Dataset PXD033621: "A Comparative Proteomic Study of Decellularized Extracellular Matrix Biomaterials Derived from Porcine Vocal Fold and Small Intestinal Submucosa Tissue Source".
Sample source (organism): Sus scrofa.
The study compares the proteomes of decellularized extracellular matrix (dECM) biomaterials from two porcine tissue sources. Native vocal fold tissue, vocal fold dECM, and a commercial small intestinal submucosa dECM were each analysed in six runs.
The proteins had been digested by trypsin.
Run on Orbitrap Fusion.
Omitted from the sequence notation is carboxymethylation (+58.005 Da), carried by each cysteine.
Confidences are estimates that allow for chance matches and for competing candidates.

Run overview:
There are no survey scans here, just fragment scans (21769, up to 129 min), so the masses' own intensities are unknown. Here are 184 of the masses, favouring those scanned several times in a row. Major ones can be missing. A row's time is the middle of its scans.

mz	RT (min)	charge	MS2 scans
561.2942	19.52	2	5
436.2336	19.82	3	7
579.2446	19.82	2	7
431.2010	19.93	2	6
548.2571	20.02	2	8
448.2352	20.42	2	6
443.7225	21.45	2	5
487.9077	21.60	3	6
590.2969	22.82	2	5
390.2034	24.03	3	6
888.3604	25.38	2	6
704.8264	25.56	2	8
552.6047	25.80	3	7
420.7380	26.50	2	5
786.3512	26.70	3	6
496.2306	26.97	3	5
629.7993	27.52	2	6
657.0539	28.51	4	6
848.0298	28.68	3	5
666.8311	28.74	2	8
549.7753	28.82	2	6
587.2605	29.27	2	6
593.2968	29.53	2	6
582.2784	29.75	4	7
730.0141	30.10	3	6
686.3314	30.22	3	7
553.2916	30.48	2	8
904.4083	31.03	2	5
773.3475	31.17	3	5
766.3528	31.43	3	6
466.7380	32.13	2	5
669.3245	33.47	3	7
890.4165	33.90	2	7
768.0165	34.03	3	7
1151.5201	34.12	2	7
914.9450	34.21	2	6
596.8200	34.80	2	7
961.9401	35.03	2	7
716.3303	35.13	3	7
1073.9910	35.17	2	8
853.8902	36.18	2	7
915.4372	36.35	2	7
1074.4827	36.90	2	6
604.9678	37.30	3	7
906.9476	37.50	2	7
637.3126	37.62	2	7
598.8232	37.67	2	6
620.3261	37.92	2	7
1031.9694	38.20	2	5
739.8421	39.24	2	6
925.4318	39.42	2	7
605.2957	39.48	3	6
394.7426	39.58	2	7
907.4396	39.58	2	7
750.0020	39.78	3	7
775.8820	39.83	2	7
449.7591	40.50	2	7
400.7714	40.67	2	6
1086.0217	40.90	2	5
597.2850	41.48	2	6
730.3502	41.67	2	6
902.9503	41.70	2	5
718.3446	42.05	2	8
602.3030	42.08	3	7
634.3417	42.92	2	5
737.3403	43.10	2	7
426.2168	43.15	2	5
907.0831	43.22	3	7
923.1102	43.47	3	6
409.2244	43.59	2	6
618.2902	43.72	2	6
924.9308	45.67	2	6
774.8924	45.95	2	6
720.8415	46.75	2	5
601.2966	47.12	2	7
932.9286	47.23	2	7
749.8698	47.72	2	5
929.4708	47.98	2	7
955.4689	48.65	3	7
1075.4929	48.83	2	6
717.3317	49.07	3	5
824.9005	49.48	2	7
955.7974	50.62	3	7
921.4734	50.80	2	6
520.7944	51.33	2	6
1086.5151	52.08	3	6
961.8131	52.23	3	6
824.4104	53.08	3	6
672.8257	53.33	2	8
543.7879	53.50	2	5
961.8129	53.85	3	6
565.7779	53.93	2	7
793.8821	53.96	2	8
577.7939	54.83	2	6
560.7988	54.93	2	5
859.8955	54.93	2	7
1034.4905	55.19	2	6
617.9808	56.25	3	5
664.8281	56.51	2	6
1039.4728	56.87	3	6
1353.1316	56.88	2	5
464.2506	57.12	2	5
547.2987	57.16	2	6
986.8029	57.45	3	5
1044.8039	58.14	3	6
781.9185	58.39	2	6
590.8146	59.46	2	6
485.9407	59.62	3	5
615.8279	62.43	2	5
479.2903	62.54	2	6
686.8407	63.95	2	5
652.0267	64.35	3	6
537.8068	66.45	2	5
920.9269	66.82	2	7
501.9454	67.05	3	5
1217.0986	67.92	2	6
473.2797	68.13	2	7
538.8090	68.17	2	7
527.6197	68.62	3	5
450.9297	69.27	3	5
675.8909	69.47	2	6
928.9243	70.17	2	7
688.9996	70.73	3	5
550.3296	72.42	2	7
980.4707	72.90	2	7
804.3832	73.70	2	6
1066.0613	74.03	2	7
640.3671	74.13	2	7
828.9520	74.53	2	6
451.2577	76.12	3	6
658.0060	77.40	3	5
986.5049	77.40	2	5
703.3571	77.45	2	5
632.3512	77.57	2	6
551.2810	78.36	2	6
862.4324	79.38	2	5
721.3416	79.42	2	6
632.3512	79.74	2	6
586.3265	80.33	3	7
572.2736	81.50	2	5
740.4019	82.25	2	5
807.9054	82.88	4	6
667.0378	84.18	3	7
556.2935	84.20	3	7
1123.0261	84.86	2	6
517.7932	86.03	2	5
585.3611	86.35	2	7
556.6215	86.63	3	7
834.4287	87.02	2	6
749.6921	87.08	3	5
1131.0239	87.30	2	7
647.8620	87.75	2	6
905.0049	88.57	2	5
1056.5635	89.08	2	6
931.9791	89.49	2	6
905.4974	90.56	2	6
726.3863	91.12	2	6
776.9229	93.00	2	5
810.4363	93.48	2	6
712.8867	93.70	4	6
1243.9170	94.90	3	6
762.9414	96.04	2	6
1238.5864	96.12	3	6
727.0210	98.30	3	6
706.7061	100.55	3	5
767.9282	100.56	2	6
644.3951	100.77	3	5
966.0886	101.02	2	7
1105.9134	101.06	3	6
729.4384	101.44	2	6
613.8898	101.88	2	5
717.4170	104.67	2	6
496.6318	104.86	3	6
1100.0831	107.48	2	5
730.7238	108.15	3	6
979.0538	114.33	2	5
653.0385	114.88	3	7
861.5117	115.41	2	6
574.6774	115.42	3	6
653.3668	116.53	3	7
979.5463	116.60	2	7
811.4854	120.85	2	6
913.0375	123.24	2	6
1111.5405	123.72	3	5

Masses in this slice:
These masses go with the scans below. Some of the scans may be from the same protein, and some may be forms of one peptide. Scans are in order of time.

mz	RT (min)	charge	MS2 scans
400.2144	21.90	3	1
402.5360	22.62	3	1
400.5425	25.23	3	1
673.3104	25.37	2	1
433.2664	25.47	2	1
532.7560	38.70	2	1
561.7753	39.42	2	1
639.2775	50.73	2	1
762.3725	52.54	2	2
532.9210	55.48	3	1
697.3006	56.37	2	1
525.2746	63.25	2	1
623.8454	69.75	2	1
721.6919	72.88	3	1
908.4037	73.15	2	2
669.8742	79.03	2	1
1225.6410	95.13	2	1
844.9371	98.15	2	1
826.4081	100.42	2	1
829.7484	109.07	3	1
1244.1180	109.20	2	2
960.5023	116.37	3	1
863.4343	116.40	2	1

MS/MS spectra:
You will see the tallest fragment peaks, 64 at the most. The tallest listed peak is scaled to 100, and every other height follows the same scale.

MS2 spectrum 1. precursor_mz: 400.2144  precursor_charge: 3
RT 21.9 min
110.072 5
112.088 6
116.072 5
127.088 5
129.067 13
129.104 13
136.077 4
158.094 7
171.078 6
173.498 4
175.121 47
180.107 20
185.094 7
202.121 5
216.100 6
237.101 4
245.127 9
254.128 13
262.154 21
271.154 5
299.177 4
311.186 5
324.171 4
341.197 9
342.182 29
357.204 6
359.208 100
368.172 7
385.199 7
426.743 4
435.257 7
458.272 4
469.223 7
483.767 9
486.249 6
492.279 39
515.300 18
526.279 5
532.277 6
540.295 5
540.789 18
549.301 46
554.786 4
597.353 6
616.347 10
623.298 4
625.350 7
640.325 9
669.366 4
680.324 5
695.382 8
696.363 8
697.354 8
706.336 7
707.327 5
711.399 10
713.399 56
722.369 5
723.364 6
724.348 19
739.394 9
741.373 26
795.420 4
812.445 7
Peak assignments:
  175.121 y1
  262.154 y2
  359.208 y3
  180.107 y3^2
  458.272 y4
  515.300 y5
  616.347 y6
  713.399 y7
  357.204 y7^2
  435.257 y8^2
  492.279 y9^2
  549.301 y10^2
  216.100 b2
  486.249 b4
  741.373 b7
  158.094 y1-NH3
  245.127 y2-NH3
  341.197 y3-H2O
  342.182 y3-NH3
  426.743 y8-NH3^2
  483.767 y9-NH3^2
  540.295 y10-H2O^2
  540.789 y10-NH3^2
  469.223 b4-NH3
  723.364 b7-H2O
  724.348 b7-NH3
  185.094 PS internal
  271.154 NR internal
  385.199 NNR internal
  112.088 immonium R-NH3
Best hit: TNNRPTGVPSR [99%]

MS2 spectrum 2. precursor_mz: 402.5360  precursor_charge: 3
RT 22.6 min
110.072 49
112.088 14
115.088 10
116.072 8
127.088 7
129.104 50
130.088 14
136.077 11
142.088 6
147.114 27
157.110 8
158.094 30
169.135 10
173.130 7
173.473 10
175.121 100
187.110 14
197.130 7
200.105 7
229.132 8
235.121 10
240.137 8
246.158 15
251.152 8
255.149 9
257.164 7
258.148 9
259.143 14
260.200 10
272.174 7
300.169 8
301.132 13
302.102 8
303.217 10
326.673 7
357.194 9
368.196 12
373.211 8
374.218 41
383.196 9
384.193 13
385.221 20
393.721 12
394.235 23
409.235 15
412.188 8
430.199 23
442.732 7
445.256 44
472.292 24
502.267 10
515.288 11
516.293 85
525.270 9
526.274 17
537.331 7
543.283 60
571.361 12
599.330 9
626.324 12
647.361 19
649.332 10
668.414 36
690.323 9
Peak assignments:
  175.121 y1
  246.158 y2
  374.218 y3
  445.256 y4
  516.293 y5
  258.148 b2
  430.199 b4
  543.283 b5
  690.323 b6
  157.110 y1-H2O
  158.094 y1-NH3
  229.132 y2-NH3
  357.194 y3-NH3
  599.330 y6-CH4SO
  240.137 b2-H2O
  412.188 b4-H2O
  525.270 b5-H2O
  626.324 b6-CH4SO
  515.288 a5
  200.105 AQ internal
  302.102 EGD internal
  112.088 immonium R-NH3
Best hit: KEGDLM(+15.99)AAQAR [99%]

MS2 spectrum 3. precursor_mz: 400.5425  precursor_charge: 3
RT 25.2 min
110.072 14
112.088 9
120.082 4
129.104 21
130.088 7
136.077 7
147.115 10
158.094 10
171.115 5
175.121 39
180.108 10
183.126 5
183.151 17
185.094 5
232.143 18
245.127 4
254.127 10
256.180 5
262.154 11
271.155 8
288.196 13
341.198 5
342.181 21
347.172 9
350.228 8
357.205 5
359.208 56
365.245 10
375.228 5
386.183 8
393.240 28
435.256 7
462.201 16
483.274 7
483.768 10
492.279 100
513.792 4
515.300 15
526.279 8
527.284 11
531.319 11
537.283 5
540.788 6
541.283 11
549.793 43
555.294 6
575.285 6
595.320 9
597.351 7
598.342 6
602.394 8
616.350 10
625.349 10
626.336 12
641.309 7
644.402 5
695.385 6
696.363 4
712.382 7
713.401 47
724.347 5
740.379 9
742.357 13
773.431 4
Compared with scan 1, this peptide measures about 0.98 Da heavier. Recurring here: scan 1's y3, y3^2, y5, y6, y7, y7^2, y8^2 and y9^2. Shifted by that mass, divided by the ion's charge: that scan's b7 to 742.357, y10^2 to 549.793.
Peak assignments:
  175.121 y1
  262.154 y2
  359.208 y3
  180.108 y3^2
  515.300 y5
  616.350 y6
  713.401 y7
  357.205 y7^2
  435.256 y8^2
  492.279 y9^2
  549.793 y10^2
  742.357 b7
  158.094 y1-NH3
  245.127 y2-NH3
  341.198 y3-H2O
  342.181 y3-NH3
  598.342 y6-H2O
  483.274 y9-H2O^2
  483.768 y9-NH3^2
  540.788 y10-H2O^2
  541.283 y10-NH3^2
  724.347 b7-H2O
  185.094 PS internal
  271.155 NR internal
  386.183 N(+0.98)NR internal
  112.088 immonium R-NH3
Best hit: TN(+0.98)NRPTGVPSR [98%]

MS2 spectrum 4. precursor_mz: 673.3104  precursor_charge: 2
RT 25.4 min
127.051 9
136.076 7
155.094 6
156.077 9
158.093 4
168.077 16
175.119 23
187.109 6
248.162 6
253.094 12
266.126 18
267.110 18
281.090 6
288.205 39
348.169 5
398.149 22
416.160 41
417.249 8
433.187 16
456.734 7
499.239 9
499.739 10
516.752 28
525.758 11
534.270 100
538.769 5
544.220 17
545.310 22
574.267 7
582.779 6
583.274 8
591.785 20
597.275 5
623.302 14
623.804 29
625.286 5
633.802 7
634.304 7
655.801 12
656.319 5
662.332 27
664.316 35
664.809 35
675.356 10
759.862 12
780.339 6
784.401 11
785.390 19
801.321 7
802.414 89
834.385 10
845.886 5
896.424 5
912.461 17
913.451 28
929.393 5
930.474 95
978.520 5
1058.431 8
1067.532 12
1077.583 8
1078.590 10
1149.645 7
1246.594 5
Peak assignments:
  175.119 y1
  288.205 y2
  417.249 y3
  545.310 y4
  802.414 y6
  930.474 y7
  1067.532 y8
  534.270 y8^2
  591.785 y9^2
  416.160 b3
  544.220 b4
  801.321 b6
  929.393 b7
  1058.431 b8
  158.093 y1-NH3
  784.401 y6-H2O
  785.390 y6-NH3
  912.461 y7-H2O
  913.451 y7-NH3
  456.734 y7-H2O^2
  525.758 y8-NH3^2
  582.779 y9-H2O^2
  583.274 y9-NH3^2
  398.149 b3-H2O
  664.316 p-H2O^2
  664.809 p-NH3^2
  253.094 DH internal
  266.126 HQ internal
  136.076 immonium Y
Best hit: YDHQQEQELR [99%]

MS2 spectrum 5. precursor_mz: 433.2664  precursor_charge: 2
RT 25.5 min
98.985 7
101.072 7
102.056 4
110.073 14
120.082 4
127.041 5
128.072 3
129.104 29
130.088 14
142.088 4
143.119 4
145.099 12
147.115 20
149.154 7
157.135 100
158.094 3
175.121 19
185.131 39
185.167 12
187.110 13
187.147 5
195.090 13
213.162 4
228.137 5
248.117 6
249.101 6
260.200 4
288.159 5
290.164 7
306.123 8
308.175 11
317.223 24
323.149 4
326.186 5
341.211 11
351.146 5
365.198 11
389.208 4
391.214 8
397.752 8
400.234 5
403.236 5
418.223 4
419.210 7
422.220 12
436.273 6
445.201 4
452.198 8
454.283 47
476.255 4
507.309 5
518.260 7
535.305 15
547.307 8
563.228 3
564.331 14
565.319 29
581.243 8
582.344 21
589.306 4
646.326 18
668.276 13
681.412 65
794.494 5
Peak assignments:
  147.115 y1
  260.200 y2
  317.223 y3
  454.283 y4
  582.344 y5
  681.412 y6
  341.211 y6^2
  794.494 y7
  397.752 y7^2
  185.131 b2
  129.104 y1-H2O
  130.088 y1-NH3
  436.273 y4-H2O
  565.319 y5-NH3
  157.135 a2
  185.167 LV-CO internal
  195.090 HG internal
  213.162 LV internal
  228.137 VQ internal
  308.175 HGL internal
  323.149 QHG internal
  365.198 VQH internal
  422.220 VQHG internal
  101.072 immonium Q
  110.073 immonium H
Best hit: ALVQHGLK [99%]

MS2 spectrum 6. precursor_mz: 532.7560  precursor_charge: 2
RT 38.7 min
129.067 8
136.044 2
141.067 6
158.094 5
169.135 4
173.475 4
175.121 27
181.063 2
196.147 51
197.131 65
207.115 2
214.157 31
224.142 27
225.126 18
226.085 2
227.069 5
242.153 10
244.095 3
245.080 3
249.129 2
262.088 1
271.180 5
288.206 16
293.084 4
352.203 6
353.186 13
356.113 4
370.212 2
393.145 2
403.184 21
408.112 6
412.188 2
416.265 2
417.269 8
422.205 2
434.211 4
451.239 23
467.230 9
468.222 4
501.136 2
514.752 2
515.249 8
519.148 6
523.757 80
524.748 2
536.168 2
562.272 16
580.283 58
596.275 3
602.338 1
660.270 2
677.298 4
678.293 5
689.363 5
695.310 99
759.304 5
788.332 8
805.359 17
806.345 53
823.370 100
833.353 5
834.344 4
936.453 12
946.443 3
Peak assignments:
  175.121 y1
  288.206 y2
  451.239 y3
  580.283 y4
  695.310 y5
  823.370 y6
  412.188 y6^2
  936.453 y7
  242.153 b2
  370.212 b3
  158.094 y1-NH3
  271.180 y2-NH3
  434.211 y3-NH3
  562.272 y4-H2O
  677.298 y5-H2O
  805.359 y6-H2O
  806.345 y6-NH3
  403.184 y6-H2O^2
  224.142 b2-H2O
  225.126 b2-NH3
  352.203 b3-H2O
  353.186 b3-NH3
  467.230 b4-H2O
  596.275 b5-H2O
  759.304 b6-H2O
  214.157 a2
  523.757 p-H2O^2
  227.069 DE-H2O internal
  244.095 QD internal
  245.080 DE internal
  293.084 EM(+31.99) internal
  408.112 DEM(+31.99) internal
  536.168 QDEM(+31.99) internal
Best hit: QLQDEM(+31.99)LR [90%]

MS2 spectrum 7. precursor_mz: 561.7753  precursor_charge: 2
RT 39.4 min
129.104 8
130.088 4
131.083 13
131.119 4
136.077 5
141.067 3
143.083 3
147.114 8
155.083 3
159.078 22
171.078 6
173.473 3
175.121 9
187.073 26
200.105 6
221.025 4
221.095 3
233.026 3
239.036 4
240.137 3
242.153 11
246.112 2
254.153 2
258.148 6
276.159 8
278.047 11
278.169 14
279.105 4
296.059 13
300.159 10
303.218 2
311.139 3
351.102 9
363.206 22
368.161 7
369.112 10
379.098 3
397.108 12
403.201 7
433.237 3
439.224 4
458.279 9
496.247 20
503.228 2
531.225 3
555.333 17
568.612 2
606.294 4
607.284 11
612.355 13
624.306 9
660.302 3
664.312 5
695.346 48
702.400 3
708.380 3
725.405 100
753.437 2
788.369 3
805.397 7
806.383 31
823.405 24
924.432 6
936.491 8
Peak assignments:
  147.114 y1
  276.159 y2
  439.224 y3
  496.247 y4
  624.306 y5
  695.346 y6
  823.405 y7
  936.491 y8
  187.073 b2
  300.159 b3
  129.104 y1-H2O
  130.088 y1-NH3
  258.148 y2-H2O
  606.294 y5-H2O
  607.284 y5-NH3
  805.397 y7-H2O
  806.383 y7-NH3
  403.201 y7-H2O^2
  159.078 a2
  136.077 immonium Y
Best hit: DALQAQGYEK [99%]

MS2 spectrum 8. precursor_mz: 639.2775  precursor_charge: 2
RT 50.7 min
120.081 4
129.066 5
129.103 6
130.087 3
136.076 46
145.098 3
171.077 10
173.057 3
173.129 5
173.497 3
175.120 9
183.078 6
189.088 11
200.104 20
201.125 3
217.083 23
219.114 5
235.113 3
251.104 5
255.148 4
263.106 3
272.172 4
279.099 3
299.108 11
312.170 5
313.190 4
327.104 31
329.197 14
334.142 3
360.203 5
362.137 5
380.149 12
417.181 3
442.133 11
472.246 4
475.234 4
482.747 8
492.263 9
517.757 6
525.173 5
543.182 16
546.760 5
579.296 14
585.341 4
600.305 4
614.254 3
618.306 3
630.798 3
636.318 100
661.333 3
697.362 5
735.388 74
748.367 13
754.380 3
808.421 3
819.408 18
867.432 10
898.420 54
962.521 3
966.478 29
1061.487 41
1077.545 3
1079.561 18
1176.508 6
Peak assignments:
  175.120 y1
  272.172 y2
  329.197 y3
  492.263 y4
  579.296 y5
  636.318 y6
  735.388 y7
  898.420 y8
  1061.487 y9
  1176.508 y10
  217.083 b2
  380.149 b3
  543.182 b4
  255.148 y2-NH3
  312.170 y3-NH3
  475.234 y4-NH3
  618.306 y6-H2O
  362.137 b3-H2O
  525.173 b4-H2O
  189.088 a2
  251.104 SY internal
  279.099 DY internal
  299.108 YM(+31.99)-CO internal
  327.104 YM(+31.99) internal
  442.133 DYM(+31.99) internal
  136.076 immonium Y
Best hit: TDYM(+31.99)VGSYGPR [90%]

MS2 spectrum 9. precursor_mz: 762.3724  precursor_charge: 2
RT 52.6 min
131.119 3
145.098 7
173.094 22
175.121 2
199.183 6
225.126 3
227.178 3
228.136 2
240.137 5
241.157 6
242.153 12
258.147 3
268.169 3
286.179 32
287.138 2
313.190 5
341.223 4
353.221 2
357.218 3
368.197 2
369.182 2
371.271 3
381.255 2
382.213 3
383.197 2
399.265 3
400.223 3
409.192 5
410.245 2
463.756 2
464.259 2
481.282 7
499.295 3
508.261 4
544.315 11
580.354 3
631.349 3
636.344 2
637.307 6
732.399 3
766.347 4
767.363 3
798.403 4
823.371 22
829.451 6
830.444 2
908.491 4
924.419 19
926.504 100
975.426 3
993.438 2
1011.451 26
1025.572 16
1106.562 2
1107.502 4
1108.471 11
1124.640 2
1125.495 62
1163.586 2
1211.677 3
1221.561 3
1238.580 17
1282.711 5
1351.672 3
Peak assignments:
  175.121 y1
  409.192 y3
  508.261 y4
  637.307 y5
  766.347 y6
  823.371 y7
  924.419 y8
  1011.451 y9
  1125.495 y10
  1238.580 y11
  1351.672 y12
  173.094 b2
  286.179 b3
  399.265 b4
  993.438 y9-H2O
  1108.471 y10-NH3
  1221.561 y11-NH3
  268.169 b3-H2O
  381.255 b4-H2O
  145.098 a2
  371.271 a4
  199.183 LI-CO internal
  227.178 LI internal
  228.136 IN internal
  341.223 LIN internal
Best hit: TALINSTGEEVAM(+31.99)R [90%]

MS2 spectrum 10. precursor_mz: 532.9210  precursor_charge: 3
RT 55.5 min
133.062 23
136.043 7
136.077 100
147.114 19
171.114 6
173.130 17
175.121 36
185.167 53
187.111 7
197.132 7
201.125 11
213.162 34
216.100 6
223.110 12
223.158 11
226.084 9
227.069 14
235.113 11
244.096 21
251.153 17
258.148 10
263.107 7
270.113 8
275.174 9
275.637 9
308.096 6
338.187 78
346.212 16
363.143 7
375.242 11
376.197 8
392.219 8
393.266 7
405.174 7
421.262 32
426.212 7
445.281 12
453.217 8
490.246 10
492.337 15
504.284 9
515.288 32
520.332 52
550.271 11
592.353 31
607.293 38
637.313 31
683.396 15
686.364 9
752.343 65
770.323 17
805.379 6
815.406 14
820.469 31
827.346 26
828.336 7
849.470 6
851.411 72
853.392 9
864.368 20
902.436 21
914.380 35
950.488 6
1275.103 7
Peak assignments:
  175.121 y1
  338.187 y2
  453.217 y3
  550.271 y4
  275.637 y4^2
  607.293 y5
  770.323 y6
  827.346 y7
  914.380 y8
  251.153 b2
  421.262 b4
  520.332 b5
  683.396 b6
  405.174 y7-H2O^2
  223.158 a2
  393.266 a4
  492.337 a5
  270.113 GPD internal
  308.096 SGM(+31.99) internal
  136.077 immonium Y
Best hit: HIGLVYSGM(+31.99)GPDYR [90%]

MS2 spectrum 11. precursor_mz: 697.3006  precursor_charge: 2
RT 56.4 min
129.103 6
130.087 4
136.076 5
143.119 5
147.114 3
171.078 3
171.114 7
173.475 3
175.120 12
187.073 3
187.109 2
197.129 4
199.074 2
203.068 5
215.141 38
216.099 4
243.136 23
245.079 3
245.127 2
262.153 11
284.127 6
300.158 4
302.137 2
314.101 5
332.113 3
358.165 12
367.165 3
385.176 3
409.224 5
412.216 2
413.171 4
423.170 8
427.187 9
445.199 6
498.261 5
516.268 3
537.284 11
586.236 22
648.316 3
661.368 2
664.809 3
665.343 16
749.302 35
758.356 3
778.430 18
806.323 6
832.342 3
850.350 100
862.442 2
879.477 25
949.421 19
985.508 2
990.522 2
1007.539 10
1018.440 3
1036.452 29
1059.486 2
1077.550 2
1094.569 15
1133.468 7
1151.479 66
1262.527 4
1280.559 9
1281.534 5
Peak assignments:
  175.120 y1
  262.153 y2
  423.170 y3
  586.236 y4
  749.302 y5
  850.350 y6
  949.421 y7
  1036.452 y8
  1151.479 y9
  243.136 b2
  358.165 b3
  445.199 b4
  245.127 y2-NH3
  832.342 y6-H2O
  1018.440 y8-H2O
  1133.468 y9-H2O
  427.187 b4-H2O
  215.141 a2
  187.109 SV internal
  203.068 DS internal
  245.079 ED internal
  284.127 DSV-H2O internal
  302.137 DSV internal
  314.101 EDS-H2O internal
  332.113 EDS internal
  136.076 immonium Y
Best hit: LEDSVTYYCSR [99%]
Probable co-eluting peptide: LGESQTLQQFSR, 2+, precursor 697.36. Ions: b2 171.114, b3 300.158, y3 409.224, y4 537.284, y5 665.343, y6 778.430, y7 879.477, b9 985.508, y8 1007.539, y9 1094.569

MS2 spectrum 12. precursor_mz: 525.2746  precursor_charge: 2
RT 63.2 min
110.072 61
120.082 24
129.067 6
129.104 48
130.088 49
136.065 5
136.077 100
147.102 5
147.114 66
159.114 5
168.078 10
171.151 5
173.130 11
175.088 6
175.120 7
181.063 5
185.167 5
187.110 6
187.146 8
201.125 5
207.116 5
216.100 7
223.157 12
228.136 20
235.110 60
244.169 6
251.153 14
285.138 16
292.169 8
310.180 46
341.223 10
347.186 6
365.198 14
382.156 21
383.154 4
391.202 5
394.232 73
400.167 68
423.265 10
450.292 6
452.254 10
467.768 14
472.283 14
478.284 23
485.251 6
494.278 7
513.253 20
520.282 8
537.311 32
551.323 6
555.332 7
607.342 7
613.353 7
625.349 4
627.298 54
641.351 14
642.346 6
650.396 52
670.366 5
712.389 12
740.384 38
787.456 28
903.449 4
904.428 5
Peak assignments:
  147.114 y1
  310.180 y2
  423.265 y3
  537.311 y4
  650.396 y5
  787.456 y6
  394.232 y6^2
  467.768 y7^2
  400.167 b3
  513.253 b4
  627.298 b5
  740.384 b6
  903.449 b7
  129.104 y1-H2O
  130.088 y1-NH3
  292.169 y2-H2O
  520.282 y4-NH3
  382.156 b3-H2O
  235.110 a2
  712.389 a6
  223.157 HI-CO internal
  228.136 IN internal
  251.153 HI internal
  285.138 FH internal
  341.223 INL internal
  365.198 HIN internal
  391.202 NLY internal
  478.284 HINL internal
  110.072 immonium H
  120.082 immonium F
  136.077 immonium Y
Best hit: DFHINLYK [99%]

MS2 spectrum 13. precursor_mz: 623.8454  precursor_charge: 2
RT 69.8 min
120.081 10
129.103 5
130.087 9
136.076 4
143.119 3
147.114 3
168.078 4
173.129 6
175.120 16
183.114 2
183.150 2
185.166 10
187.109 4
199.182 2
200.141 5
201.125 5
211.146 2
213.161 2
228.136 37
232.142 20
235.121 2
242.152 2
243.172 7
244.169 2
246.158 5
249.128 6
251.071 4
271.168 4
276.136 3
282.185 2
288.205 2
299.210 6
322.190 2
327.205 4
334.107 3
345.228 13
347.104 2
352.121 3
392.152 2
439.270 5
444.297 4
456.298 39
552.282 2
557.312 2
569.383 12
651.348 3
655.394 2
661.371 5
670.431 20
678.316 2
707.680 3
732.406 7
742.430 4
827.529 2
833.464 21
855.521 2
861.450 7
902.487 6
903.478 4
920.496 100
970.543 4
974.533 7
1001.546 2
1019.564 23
Peak assignments:
  175.120 y1
  246.158 y2
  456.298 y4
  569.383 y5
  670.431 y6
  833.464 y7
  920.496 y8
  1019.564 y9
  228.136 b3
  327.205 b4
  678.316 b7
  1001.546 b10
  439.270 y4-NH3
  902.487 y8-H2O
  903.478 y8-NH3
  200.141 a3
  299.210 a4
  183.150 LP-CO internal
  185.166 IV-CO internal
  187.109 VS internal
  211.146 LP internal
  213.161 IV internal
  251.071 SM(+31.99) internal
  282.185 PIA internal
  334.107 SM(+31.99)T-H2O internal
  352.121 SM(+31.99)T internal
Best hit: GGIVSM(+31.99)TLPIAR [90%]

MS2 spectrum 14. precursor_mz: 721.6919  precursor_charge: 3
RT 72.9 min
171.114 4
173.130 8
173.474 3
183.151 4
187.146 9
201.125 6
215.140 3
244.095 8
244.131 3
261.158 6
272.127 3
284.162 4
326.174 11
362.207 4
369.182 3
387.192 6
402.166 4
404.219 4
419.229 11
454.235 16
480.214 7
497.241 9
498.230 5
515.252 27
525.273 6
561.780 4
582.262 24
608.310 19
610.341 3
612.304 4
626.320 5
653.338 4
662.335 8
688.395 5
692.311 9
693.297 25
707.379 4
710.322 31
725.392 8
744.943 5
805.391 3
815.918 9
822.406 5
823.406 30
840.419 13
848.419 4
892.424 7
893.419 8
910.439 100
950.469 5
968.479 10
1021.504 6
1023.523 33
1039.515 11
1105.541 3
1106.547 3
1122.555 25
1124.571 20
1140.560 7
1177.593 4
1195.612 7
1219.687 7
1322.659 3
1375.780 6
Peak assignments:
  261.158 y2
  362.207 y3
  419.229 y4
  582.262 y5
  710.322 y6
  823.406 y7
  910.439 y8
  1023.523 y9
  1124.571 y10
  1195.612 y11
  662.335 y12^2
  171.114 b2
  387.192 b4
  515.252 b5
  612.304 b6
  725.392 b7
  840.419 b8
  968.479 b9
  1039.515 b10
  1140.560 b11
  244.131 y2-NH3
  692.311 y6-H2O
  693.297 y6-NH3
  805.391 y7-H2O
  892.424 y8-H2O
  893.419 y8-NH3
  1177.593 y11-H2O
  653.338 y12-H2O^2
  815.918 y15-H2O^2
  369.182 b4-H2O
  497.241 b5-H2O
  498.230 b5-NH3
  707.379 b7-H2O
  822.406 b8-H2O
  950.469 b9-H2O
  1021.504 b10-H2O
  1122.555 b11-H2O
  173.130 IS-CO internal
  187.146 TI-CO internal
  201.125 IS internal
  215.140 TI internal
  244.095 DQ internal
  326.174 PLD internal
  402.166 GTDQ internal
  454.235 DQPL internal
  525.273 PLDQA internal
  626.320 PLDQAT internal
Best hit: LGTDQPLDQATISLQM(+31.99)GTNK [90%]

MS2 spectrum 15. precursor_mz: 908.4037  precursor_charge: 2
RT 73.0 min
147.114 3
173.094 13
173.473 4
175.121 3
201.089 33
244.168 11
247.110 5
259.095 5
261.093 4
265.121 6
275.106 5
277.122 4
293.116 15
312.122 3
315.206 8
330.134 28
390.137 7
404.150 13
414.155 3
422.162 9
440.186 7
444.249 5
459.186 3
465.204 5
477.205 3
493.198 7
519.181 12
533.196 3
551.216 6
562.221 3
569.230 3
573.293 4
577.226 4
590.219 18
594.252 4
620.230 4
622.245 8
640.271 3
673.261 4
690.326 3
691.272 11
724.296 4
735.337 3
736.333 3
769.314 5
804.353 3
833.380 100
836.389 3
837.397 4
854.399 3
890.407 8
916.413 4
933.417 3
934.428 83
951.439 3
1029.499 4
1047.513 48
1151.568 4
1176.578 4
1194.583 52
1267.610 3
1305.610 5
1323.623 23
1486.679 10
Peak assignments:
  147.114 y1
  244.168 y2
  315.206 y3
  444.249 y4
  573.293 y5
  736.333 y6
  833.380 y7
  934.428 y8
  1047.513 y9
  1194.583 y10
  1323.623 y11
  1486.679 y12
  201.089 b2
  330.134 b3
  493.198 b4
  622.245 b5
  769.314 b6
  916.413 y8-H2O
  1029.499 y9-H2O
  1176.578 y10-H2O
  1305.610 y11-H2O
  735.337 y12-NH3^2
  312.122 b3-H2O
  173.094 a2
  465.204 a4
  259.095 EE internal
  261.093 PM(+31.99) internal
  265.121 EY-CO internal
  275.106 EY-H2O internal
  277.122 EF internal
  293.116 EY internal
  390.137 PM(+31.99)E internal
  404.150 EEY-H2O internal
  422.162 EEY internal
  440.186 YEF internal
  519.181 PM(+31.99)EE internal
  569.230 EYEF internal
  590.219 PM(+31.99)EEA internal
Best hit: AEEYEFLTPM(+31.99)EEAPK [90%]

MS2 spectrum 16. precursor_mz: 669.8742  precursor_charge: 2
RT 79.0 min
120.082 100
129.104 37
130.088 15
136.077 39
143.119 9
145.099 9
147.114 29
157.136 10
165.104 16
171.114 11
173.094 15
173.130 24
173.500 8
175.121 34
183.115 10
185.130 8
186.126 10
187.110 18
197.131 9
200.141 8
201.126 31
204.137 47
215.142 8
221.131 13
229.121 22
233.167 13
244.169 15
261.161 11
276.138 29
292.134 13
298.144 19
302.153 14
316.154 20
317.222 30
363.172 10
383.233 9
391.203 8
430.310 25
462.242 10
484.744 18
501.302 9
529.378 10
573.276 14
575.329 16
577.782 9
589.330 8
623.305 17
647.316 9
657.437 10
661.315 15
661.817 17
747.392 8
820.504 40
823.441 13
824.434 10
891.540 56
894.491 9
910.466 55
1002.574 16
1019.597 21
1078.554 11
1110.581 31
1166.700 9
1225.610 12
Peak assignments:
  147.114 y1
  204.137 y2
  317.222 y3
  430.310 y4
  529.378 y5
  657.437 y6
  820.504 y7
  891.540 y8
  1019.597 y9
  173.094 b2
  129.104 y1-H2O
  130.088 y1-NH3
  186.126 y2-H2O
  187.110 y2-NH3
  1002.574 y9-NH3
  575.329 y10-NH3^2
  302.153 b3-H2O
  145.099 a2
  143.119 IG-CO internal
  171.114 IG internal
  276.138 FQ internal
  292.134 YQ internal
  363.172 QAY internal
  391.203 YQV internal
  462.242 AYQV internal
  120.082 immonium F
  136.077 immonium Y
Best hit: ATFQAYQVLIGK [99%]

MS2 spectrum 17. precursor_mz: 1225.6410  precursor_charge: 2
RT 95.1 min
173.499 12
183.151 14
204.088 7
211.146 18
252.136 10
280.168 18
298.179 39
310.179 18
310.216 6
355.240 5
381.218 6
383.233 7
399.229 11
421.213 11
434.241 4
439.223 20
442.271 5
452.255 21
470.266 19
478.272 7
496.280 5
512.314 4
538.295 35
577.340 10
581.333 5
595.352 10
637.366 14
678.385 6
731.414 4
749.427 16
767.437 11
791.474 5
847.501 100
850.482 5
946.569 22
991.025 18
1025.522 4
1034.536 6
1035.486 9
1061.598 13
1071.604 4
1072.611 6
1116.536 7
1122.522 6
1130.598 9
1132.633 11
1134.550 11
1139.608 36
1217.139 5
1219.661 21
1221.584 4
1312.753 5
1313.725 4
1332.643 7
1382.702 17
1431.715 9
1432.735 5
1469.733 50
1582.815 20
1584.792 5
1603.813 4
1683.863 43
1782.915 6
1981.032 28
Peak assignments:
  310.179 y2
  439.223 y3
  538.295 y4
  637.366 y5
  847.501 y7
  946.569 y8
  1061.598 y9
  1132.633 y10
  1219.661 y11
  1382.702 y12
  1469.733 y13
  1582.815 y14
  1683.863 y15
  1981.032 y18
  991.025 y18^2
  1034.536 y19^2
  1139.608 y21^2
  383.233 b4
  470.266 b5
  767.437 b8
  1603.813 b16
  421.213 y3-H2O
  1025.522 y19-H2O^2
  1130.598 y21-H2O^2
  252.136 b3-H2O
  452.255 b5-H2O
  749.427 b8-H2O
  850.482 b9-H2O
  355.240 a4
  442.271 a5
  1217.139 p-NH3^2
  183.151 PL-CO internal
  211.146 PL internal
  280.168 PLS-H2O internal
  298.179 PLS internal
  310.216 VPL internal
  399.229 TPLS internal
  496.280 PLSPT internal
  512.314 PTVTL internal
  595.352 PLSPTV internal
Best hit: ATPLSPTVTLSM(+31.99)SADVPLVVEYK [90%]

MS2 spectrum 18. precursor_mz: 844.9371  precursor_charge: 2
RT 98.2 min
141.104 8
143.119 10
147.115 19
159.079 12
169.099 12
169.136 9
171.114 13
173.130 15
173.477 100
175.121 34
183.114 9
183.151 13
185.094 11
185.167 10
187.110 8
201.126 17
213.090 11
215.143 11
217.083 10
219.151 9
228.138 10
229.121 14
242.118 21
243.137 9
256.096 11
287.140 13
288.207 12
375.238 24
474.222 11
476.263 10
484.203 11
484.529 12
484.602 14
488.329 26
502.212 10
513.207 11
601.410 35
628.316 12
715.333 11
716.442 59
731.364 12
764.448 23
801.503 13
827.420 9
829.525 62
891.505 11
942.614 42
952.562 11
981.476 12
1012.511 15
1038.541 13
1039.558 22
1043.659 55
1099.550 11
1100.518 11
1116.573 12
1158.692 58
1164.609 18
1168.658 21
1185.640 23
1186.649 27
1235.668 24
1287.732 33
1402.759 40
Peak assignments:
  175.121 y1
  375.238 y3
  488.329 y4
  601.410 y5
  716.442 y6
  829.525 y7
  942.614 y8
  1043.659 y9
  1158.692 y10
  1287.732 y11
  1402.759 y12
  287.140 b4
  513.207 b6-H2O
Best hit: GAGTDEDTLIDIIVTR [99%]

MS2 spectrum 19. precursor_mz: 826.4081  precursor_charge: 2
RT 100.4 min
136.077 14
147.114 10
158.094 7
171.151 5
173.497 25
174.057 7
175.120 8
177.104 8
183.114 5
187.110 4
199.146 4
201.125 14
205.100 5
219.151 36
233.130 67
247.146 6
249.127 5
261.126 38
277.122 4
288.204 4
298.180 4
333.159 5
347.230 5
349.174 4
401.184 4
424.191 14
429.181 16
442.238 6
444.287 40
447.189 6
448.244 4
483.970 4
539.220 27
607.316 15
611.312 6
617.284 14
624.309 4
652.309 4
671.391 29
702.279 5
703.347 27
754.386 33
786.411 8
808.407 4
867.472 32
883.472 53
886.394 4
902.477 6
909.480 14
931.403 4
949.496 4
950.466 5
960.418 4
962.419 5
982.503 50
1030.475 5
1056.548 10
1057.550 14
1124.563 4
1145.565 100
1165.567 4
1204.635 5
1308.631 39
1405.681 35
Peak assignments:
  147.114 y1
  347.230 y3
  444.287 y4
  607.316 y5
  754.386 y6
  867.472 y7
  982.503 y8
  1145.565 y9
  1308.631 y10
  1405.681 y11
  703.347 y11^2
  247.146 b2
  219.151 a2
  183.114 SL-H2O internal
  201.125 SL internal
  233.130 PY-CO internal
  261.126 PY internal
  298.180 PSL internal
  424.191 PYY internal
  539.220 PYYD internal
  136.077 immonium Y
Best hit: FVPYYDLFM(+31.99)PSLK [90%]

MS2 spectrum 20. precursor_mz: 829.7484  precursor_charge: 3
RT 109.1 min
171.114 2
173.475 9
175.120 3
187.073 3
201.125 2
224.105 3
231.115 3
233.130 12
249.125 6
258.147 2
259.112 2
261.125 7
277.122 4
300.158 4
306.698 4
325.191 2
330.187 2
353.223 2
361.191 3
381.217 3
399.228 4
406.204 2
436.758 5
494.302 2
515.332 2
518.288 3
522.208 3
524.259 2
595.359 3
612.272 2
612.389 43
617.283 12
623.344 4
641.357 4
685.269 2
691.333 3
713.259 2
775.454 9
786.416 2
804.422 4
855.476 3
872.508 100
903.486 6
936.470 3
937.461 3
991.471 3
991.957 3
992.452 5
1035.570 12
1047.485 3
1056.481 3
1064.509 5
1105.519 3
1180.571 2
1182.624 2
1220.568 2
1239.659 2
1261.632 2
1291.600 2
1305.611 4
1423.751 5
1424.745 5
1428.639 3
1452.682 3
Peak assignments:
  175.120 y1
  515.332 y4
  612.389 y5
  306.698 y5^2
  775.454 y6
  872.508 y7
  436.758 y7^2
  1035.570 y8
  518.288 y8^2
  1239.659 y10
  1423.751 y12
  187.073 b2
  300.158 b3
  399.228 b4
  641.357 b6
  804.422 b7
  903.486 b8
  1064.509 b9
  1305.611 b12
  1452.682 b13
  595.359 y5-NH3
  855.476 y7-NH3
  381.217 b4-H2O
  494.302 b5-H2O
  623.344 b6-H2O
  786.416 b7-H2O
  171.114 GL internal
  233.130 YP-CO internal
  261.125 YP internal
  325.191 PVQ internal
  1424.745 y12 iso1
Best hit: EGLVLEYVCPSGFYPYPVQIR [99%]

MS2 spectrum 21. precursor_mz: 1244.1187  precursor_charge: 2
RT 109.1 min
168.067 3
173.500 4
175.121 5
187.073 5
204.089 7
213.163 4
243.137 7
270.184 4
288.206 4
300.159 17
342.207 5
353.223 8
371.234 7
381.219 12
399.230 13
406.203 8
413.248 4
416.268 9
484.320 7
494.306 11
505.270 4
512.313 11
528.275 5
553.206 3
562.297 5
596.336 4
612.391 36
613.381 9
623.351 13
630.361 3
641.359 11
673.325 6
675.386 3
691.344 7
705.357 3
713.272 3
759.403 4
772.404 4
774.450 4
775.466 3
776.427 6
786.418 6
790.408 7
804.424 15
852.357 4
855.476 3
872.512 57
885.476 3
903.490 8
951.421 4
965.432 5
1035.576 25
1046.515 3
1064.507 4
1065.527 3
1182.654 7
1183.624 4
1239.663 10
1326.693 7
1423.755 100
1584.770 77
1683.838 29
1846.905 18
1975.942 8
The same neutral mass as scan 20, in a different charge state and at about the same time. Recurring here: scan 20's b9, y1, y5, y6, y7, y8, y10 and y12.
Peak assignments:
  175.121 y1
  288.206 y2
  416.268 y3
  612.391 y5
  775.466 y6
  872.512 y7
  1035.576 y8
  1182.654 y9
  1239.663 y10
  1326.693 y11
  1423.755 y12
  1584.770 y13
  1683.838 y14
  1846.905 y15
  1975.942 y16
  187.073 b2
  300.159 b3
  399.230 b4
  512.313 b5
  641.359 b6
  804.424 b7
  903.490 b8
  1064.507 b9
  855.476 y7-NH3
  381.219 b4-H2O
  494.306 b5-H2O
  623.351 b6-H2O
  786.418 b7-H2O
  885.476 b8-H2O
  371.234 a4
  484.320 a5
  776.427 a7
  213.163 LV internal
  243.137 LE internal
  270.184 GLV internal
  342.207 VLE internal
  406.203 LEY internal
  505.270 VLEY internal
  553.206 EYVC internal
Best hit: EGLVLEYVCPSGFYPYPVQIR [99%]

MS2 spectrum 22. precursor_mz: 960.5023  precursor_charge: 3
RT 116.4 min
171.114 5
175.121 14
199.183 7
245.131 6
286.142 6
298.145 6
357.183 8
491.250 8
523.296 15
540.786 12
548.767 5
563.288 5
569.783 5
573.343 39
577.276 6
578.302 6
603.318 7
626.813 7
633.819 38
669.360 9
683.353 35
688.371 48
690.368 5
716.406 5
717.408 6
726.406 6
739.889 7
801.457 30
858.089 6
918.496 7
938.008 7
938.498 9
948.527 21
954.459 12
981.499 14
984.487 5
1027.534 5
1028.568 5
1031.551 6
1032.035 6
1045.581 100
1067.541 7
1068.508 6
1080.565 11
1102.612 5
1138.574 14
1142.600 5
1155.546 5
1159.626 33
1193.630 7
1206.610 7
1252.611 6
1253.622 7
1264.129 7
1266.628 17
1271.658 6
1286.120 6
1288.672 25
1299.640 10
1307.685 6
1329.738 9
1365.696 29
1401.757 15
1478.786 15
Peak assignments:
  175.121 y1
  573.343 y5
  688.371 y6
  801.457 y7
  948.527 y8
  1045.581 y9
  523.296 y9^2
  1159.626 y10
  1288.672 y11
  1401.757 y12
  171.114 b2
  286.142 b3
  1138.574 b11
  569.783 b11^2
  1266.628 b12
  633.819 b12^2
  1365.696 b13
  683.353 b13^2
  1478.786 b14
  739.889 b14^2
  1142.600 y10-NH3
  245.131 PF internal
  298.145 PAE internal
  357.183 IEN internal
Best hit: LGDPAEYAHLAQVIIENPFLN(+0.98)GEVIR [99%]

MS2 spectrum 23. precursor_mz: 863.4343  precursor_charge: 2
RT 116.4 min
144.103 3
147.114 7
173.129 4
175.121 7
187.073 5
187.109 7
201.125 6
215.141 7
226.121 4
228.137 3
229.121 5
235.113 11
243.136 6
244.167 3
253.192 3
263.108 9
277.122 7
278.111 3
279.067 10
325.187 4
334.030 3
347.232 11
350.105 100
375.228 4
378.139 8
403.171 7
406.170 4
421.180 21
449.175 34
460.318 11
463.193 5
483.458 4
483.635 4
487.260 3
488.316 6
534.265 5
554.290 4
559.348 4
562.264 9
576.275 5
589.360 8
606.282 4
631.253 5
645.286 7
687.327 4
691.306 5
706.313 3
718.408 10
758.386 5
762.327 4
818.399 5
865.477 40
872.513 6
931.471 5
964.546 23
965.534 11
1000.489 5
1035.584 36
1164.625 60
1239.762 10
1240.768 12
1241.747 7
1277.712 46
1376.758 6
Peak assignments:
  147.114 y1
  347.232 y3
  460.318 y4
  589.360 y5
  718.408 y6
  865.477 y7
  964.546 y8
  1035.584 y9
  1164.625 y10
  1277.712 y11
  187.073 b2
  350.105 b3
  449.175 b4
  562.264 b5
  691.306 b6
  421.180 a4
  534.265 a5
  173.129 LS-CO internal
  201.125 LS internal
  215.141 IE-CO internal
  235.113 M(+31.99)V-CO internal
  243.136 IE internal
  263.108 M(+31.99)V internal
  277.122 FE internal
  279.067 DM(+31.99) internal
  378.139 DM(+31.99)V internal
Best hit: ADM(+31.99)VIEAVFEELSLK [90%]

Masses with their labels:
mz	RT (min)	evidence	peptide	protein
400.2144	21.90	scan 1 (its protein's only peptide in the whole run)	TNNRPTGVPSR	Ig-like domain-containing protein (A0A8D1T040) (rests on one peptide)
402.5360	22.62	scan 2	KEGDLM(+15.99)AAQAR	LMNA
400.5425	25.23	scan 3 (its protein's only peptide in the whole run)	TN(+0.98)NRPTGVPSR	Ig-like domain-containing protein (A0A8D1T040) (rests on one peptide)
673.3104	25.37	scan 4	YDHQQEQELR	CNN1
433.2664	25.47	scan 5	ALVQHGLK	DHRS11
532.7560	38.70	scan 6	QLQDEM(+31.99)LR	LMNA
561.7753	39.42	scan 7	DALQAQGYEK	CFB
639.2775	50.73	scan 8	TDYM(+31.99)VGSYGPR	ARHGDIA
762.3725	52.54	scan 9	TALINSTGEEVAM(+31.99)R	LMNA
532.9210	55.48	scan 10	HIGLVYSGM(+31.99)GPDYR	PSMA2
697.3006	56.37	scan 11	LEDSVTYYCSR	CFB
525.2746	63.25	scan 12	DFHINLYK	CFB
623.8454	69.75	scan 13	GGIVSM(+31.99)TLPIAR	HSD17B10
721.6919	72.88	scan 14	LGTDQPLDQATISLQM(+31.99)GTNK	CNN1
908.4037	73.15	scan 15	AEEYEFLTPM(+31.99)EEAPK	ARHGDIA
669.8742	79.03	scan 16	ATFQAYQVLIGK	ANXA13
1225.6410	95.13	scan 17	ATPLSPTVTLSM(+31.99)SADVPLVVEYK	PCNA
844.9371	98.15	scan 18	GAGTDEDTLIDIIVTR	ANXA13
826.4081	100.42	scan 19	FVPYYDLFM(+31.99)PSLK	IPO5
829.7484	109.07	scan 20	EGLVLEYVCPSGFYPYPVQIR	CFB
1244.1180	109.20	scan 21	EGLVLEYVCPSGFYPYPVQIR	CFB
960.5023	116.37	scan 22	LGDPAEYAHLAQVIIENPFLN(+0.98)GEVIR	HSD17B10
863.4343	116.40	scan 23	ADM(+31.99)VIEAVFEELSLK	HADHA

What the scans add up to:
- Scans 2, 6 and 9: 3 peptides of Prelamin-A/C (LMNA, Q3ZD69). These scans cover residues 123-133, 182-189 and 528-541 of its 664 residues.
- Scans 4 and 14: 2 peptides of Calponin-1 (CNN1, Q08092). These scans cover residues 26-35 and 193-212 of its 297 residues.
- Scans 7, 11, 12, 20 and 21: 4 peptides of Complement factor B (CFB, Q03710). These scans cover residues 54-74, 183-193, 663-672 and 741-748 of its 765 residues.
- Scans 8 and 15: 2 peptides of Rho GDP-dissociation inhibitor 1 (ARHGDIA, A0A8D1SFL6). These scans cover residues 142-167 of its 299 residues.
- Scans 13 and 22: 2 peptides of 3-hydroxyacyl-CoA dehydrogenase type-2 (HSD17B10, A0A8D1WB63). These scans cover residues 205-216 and 259-284 of its 293 residues.
- Scans 16 and 18: 2 peptides of Annexin (ANXA13, A0A8D1KGY7). These scans cover residues 248-259 and 301-316 of its 357 residues.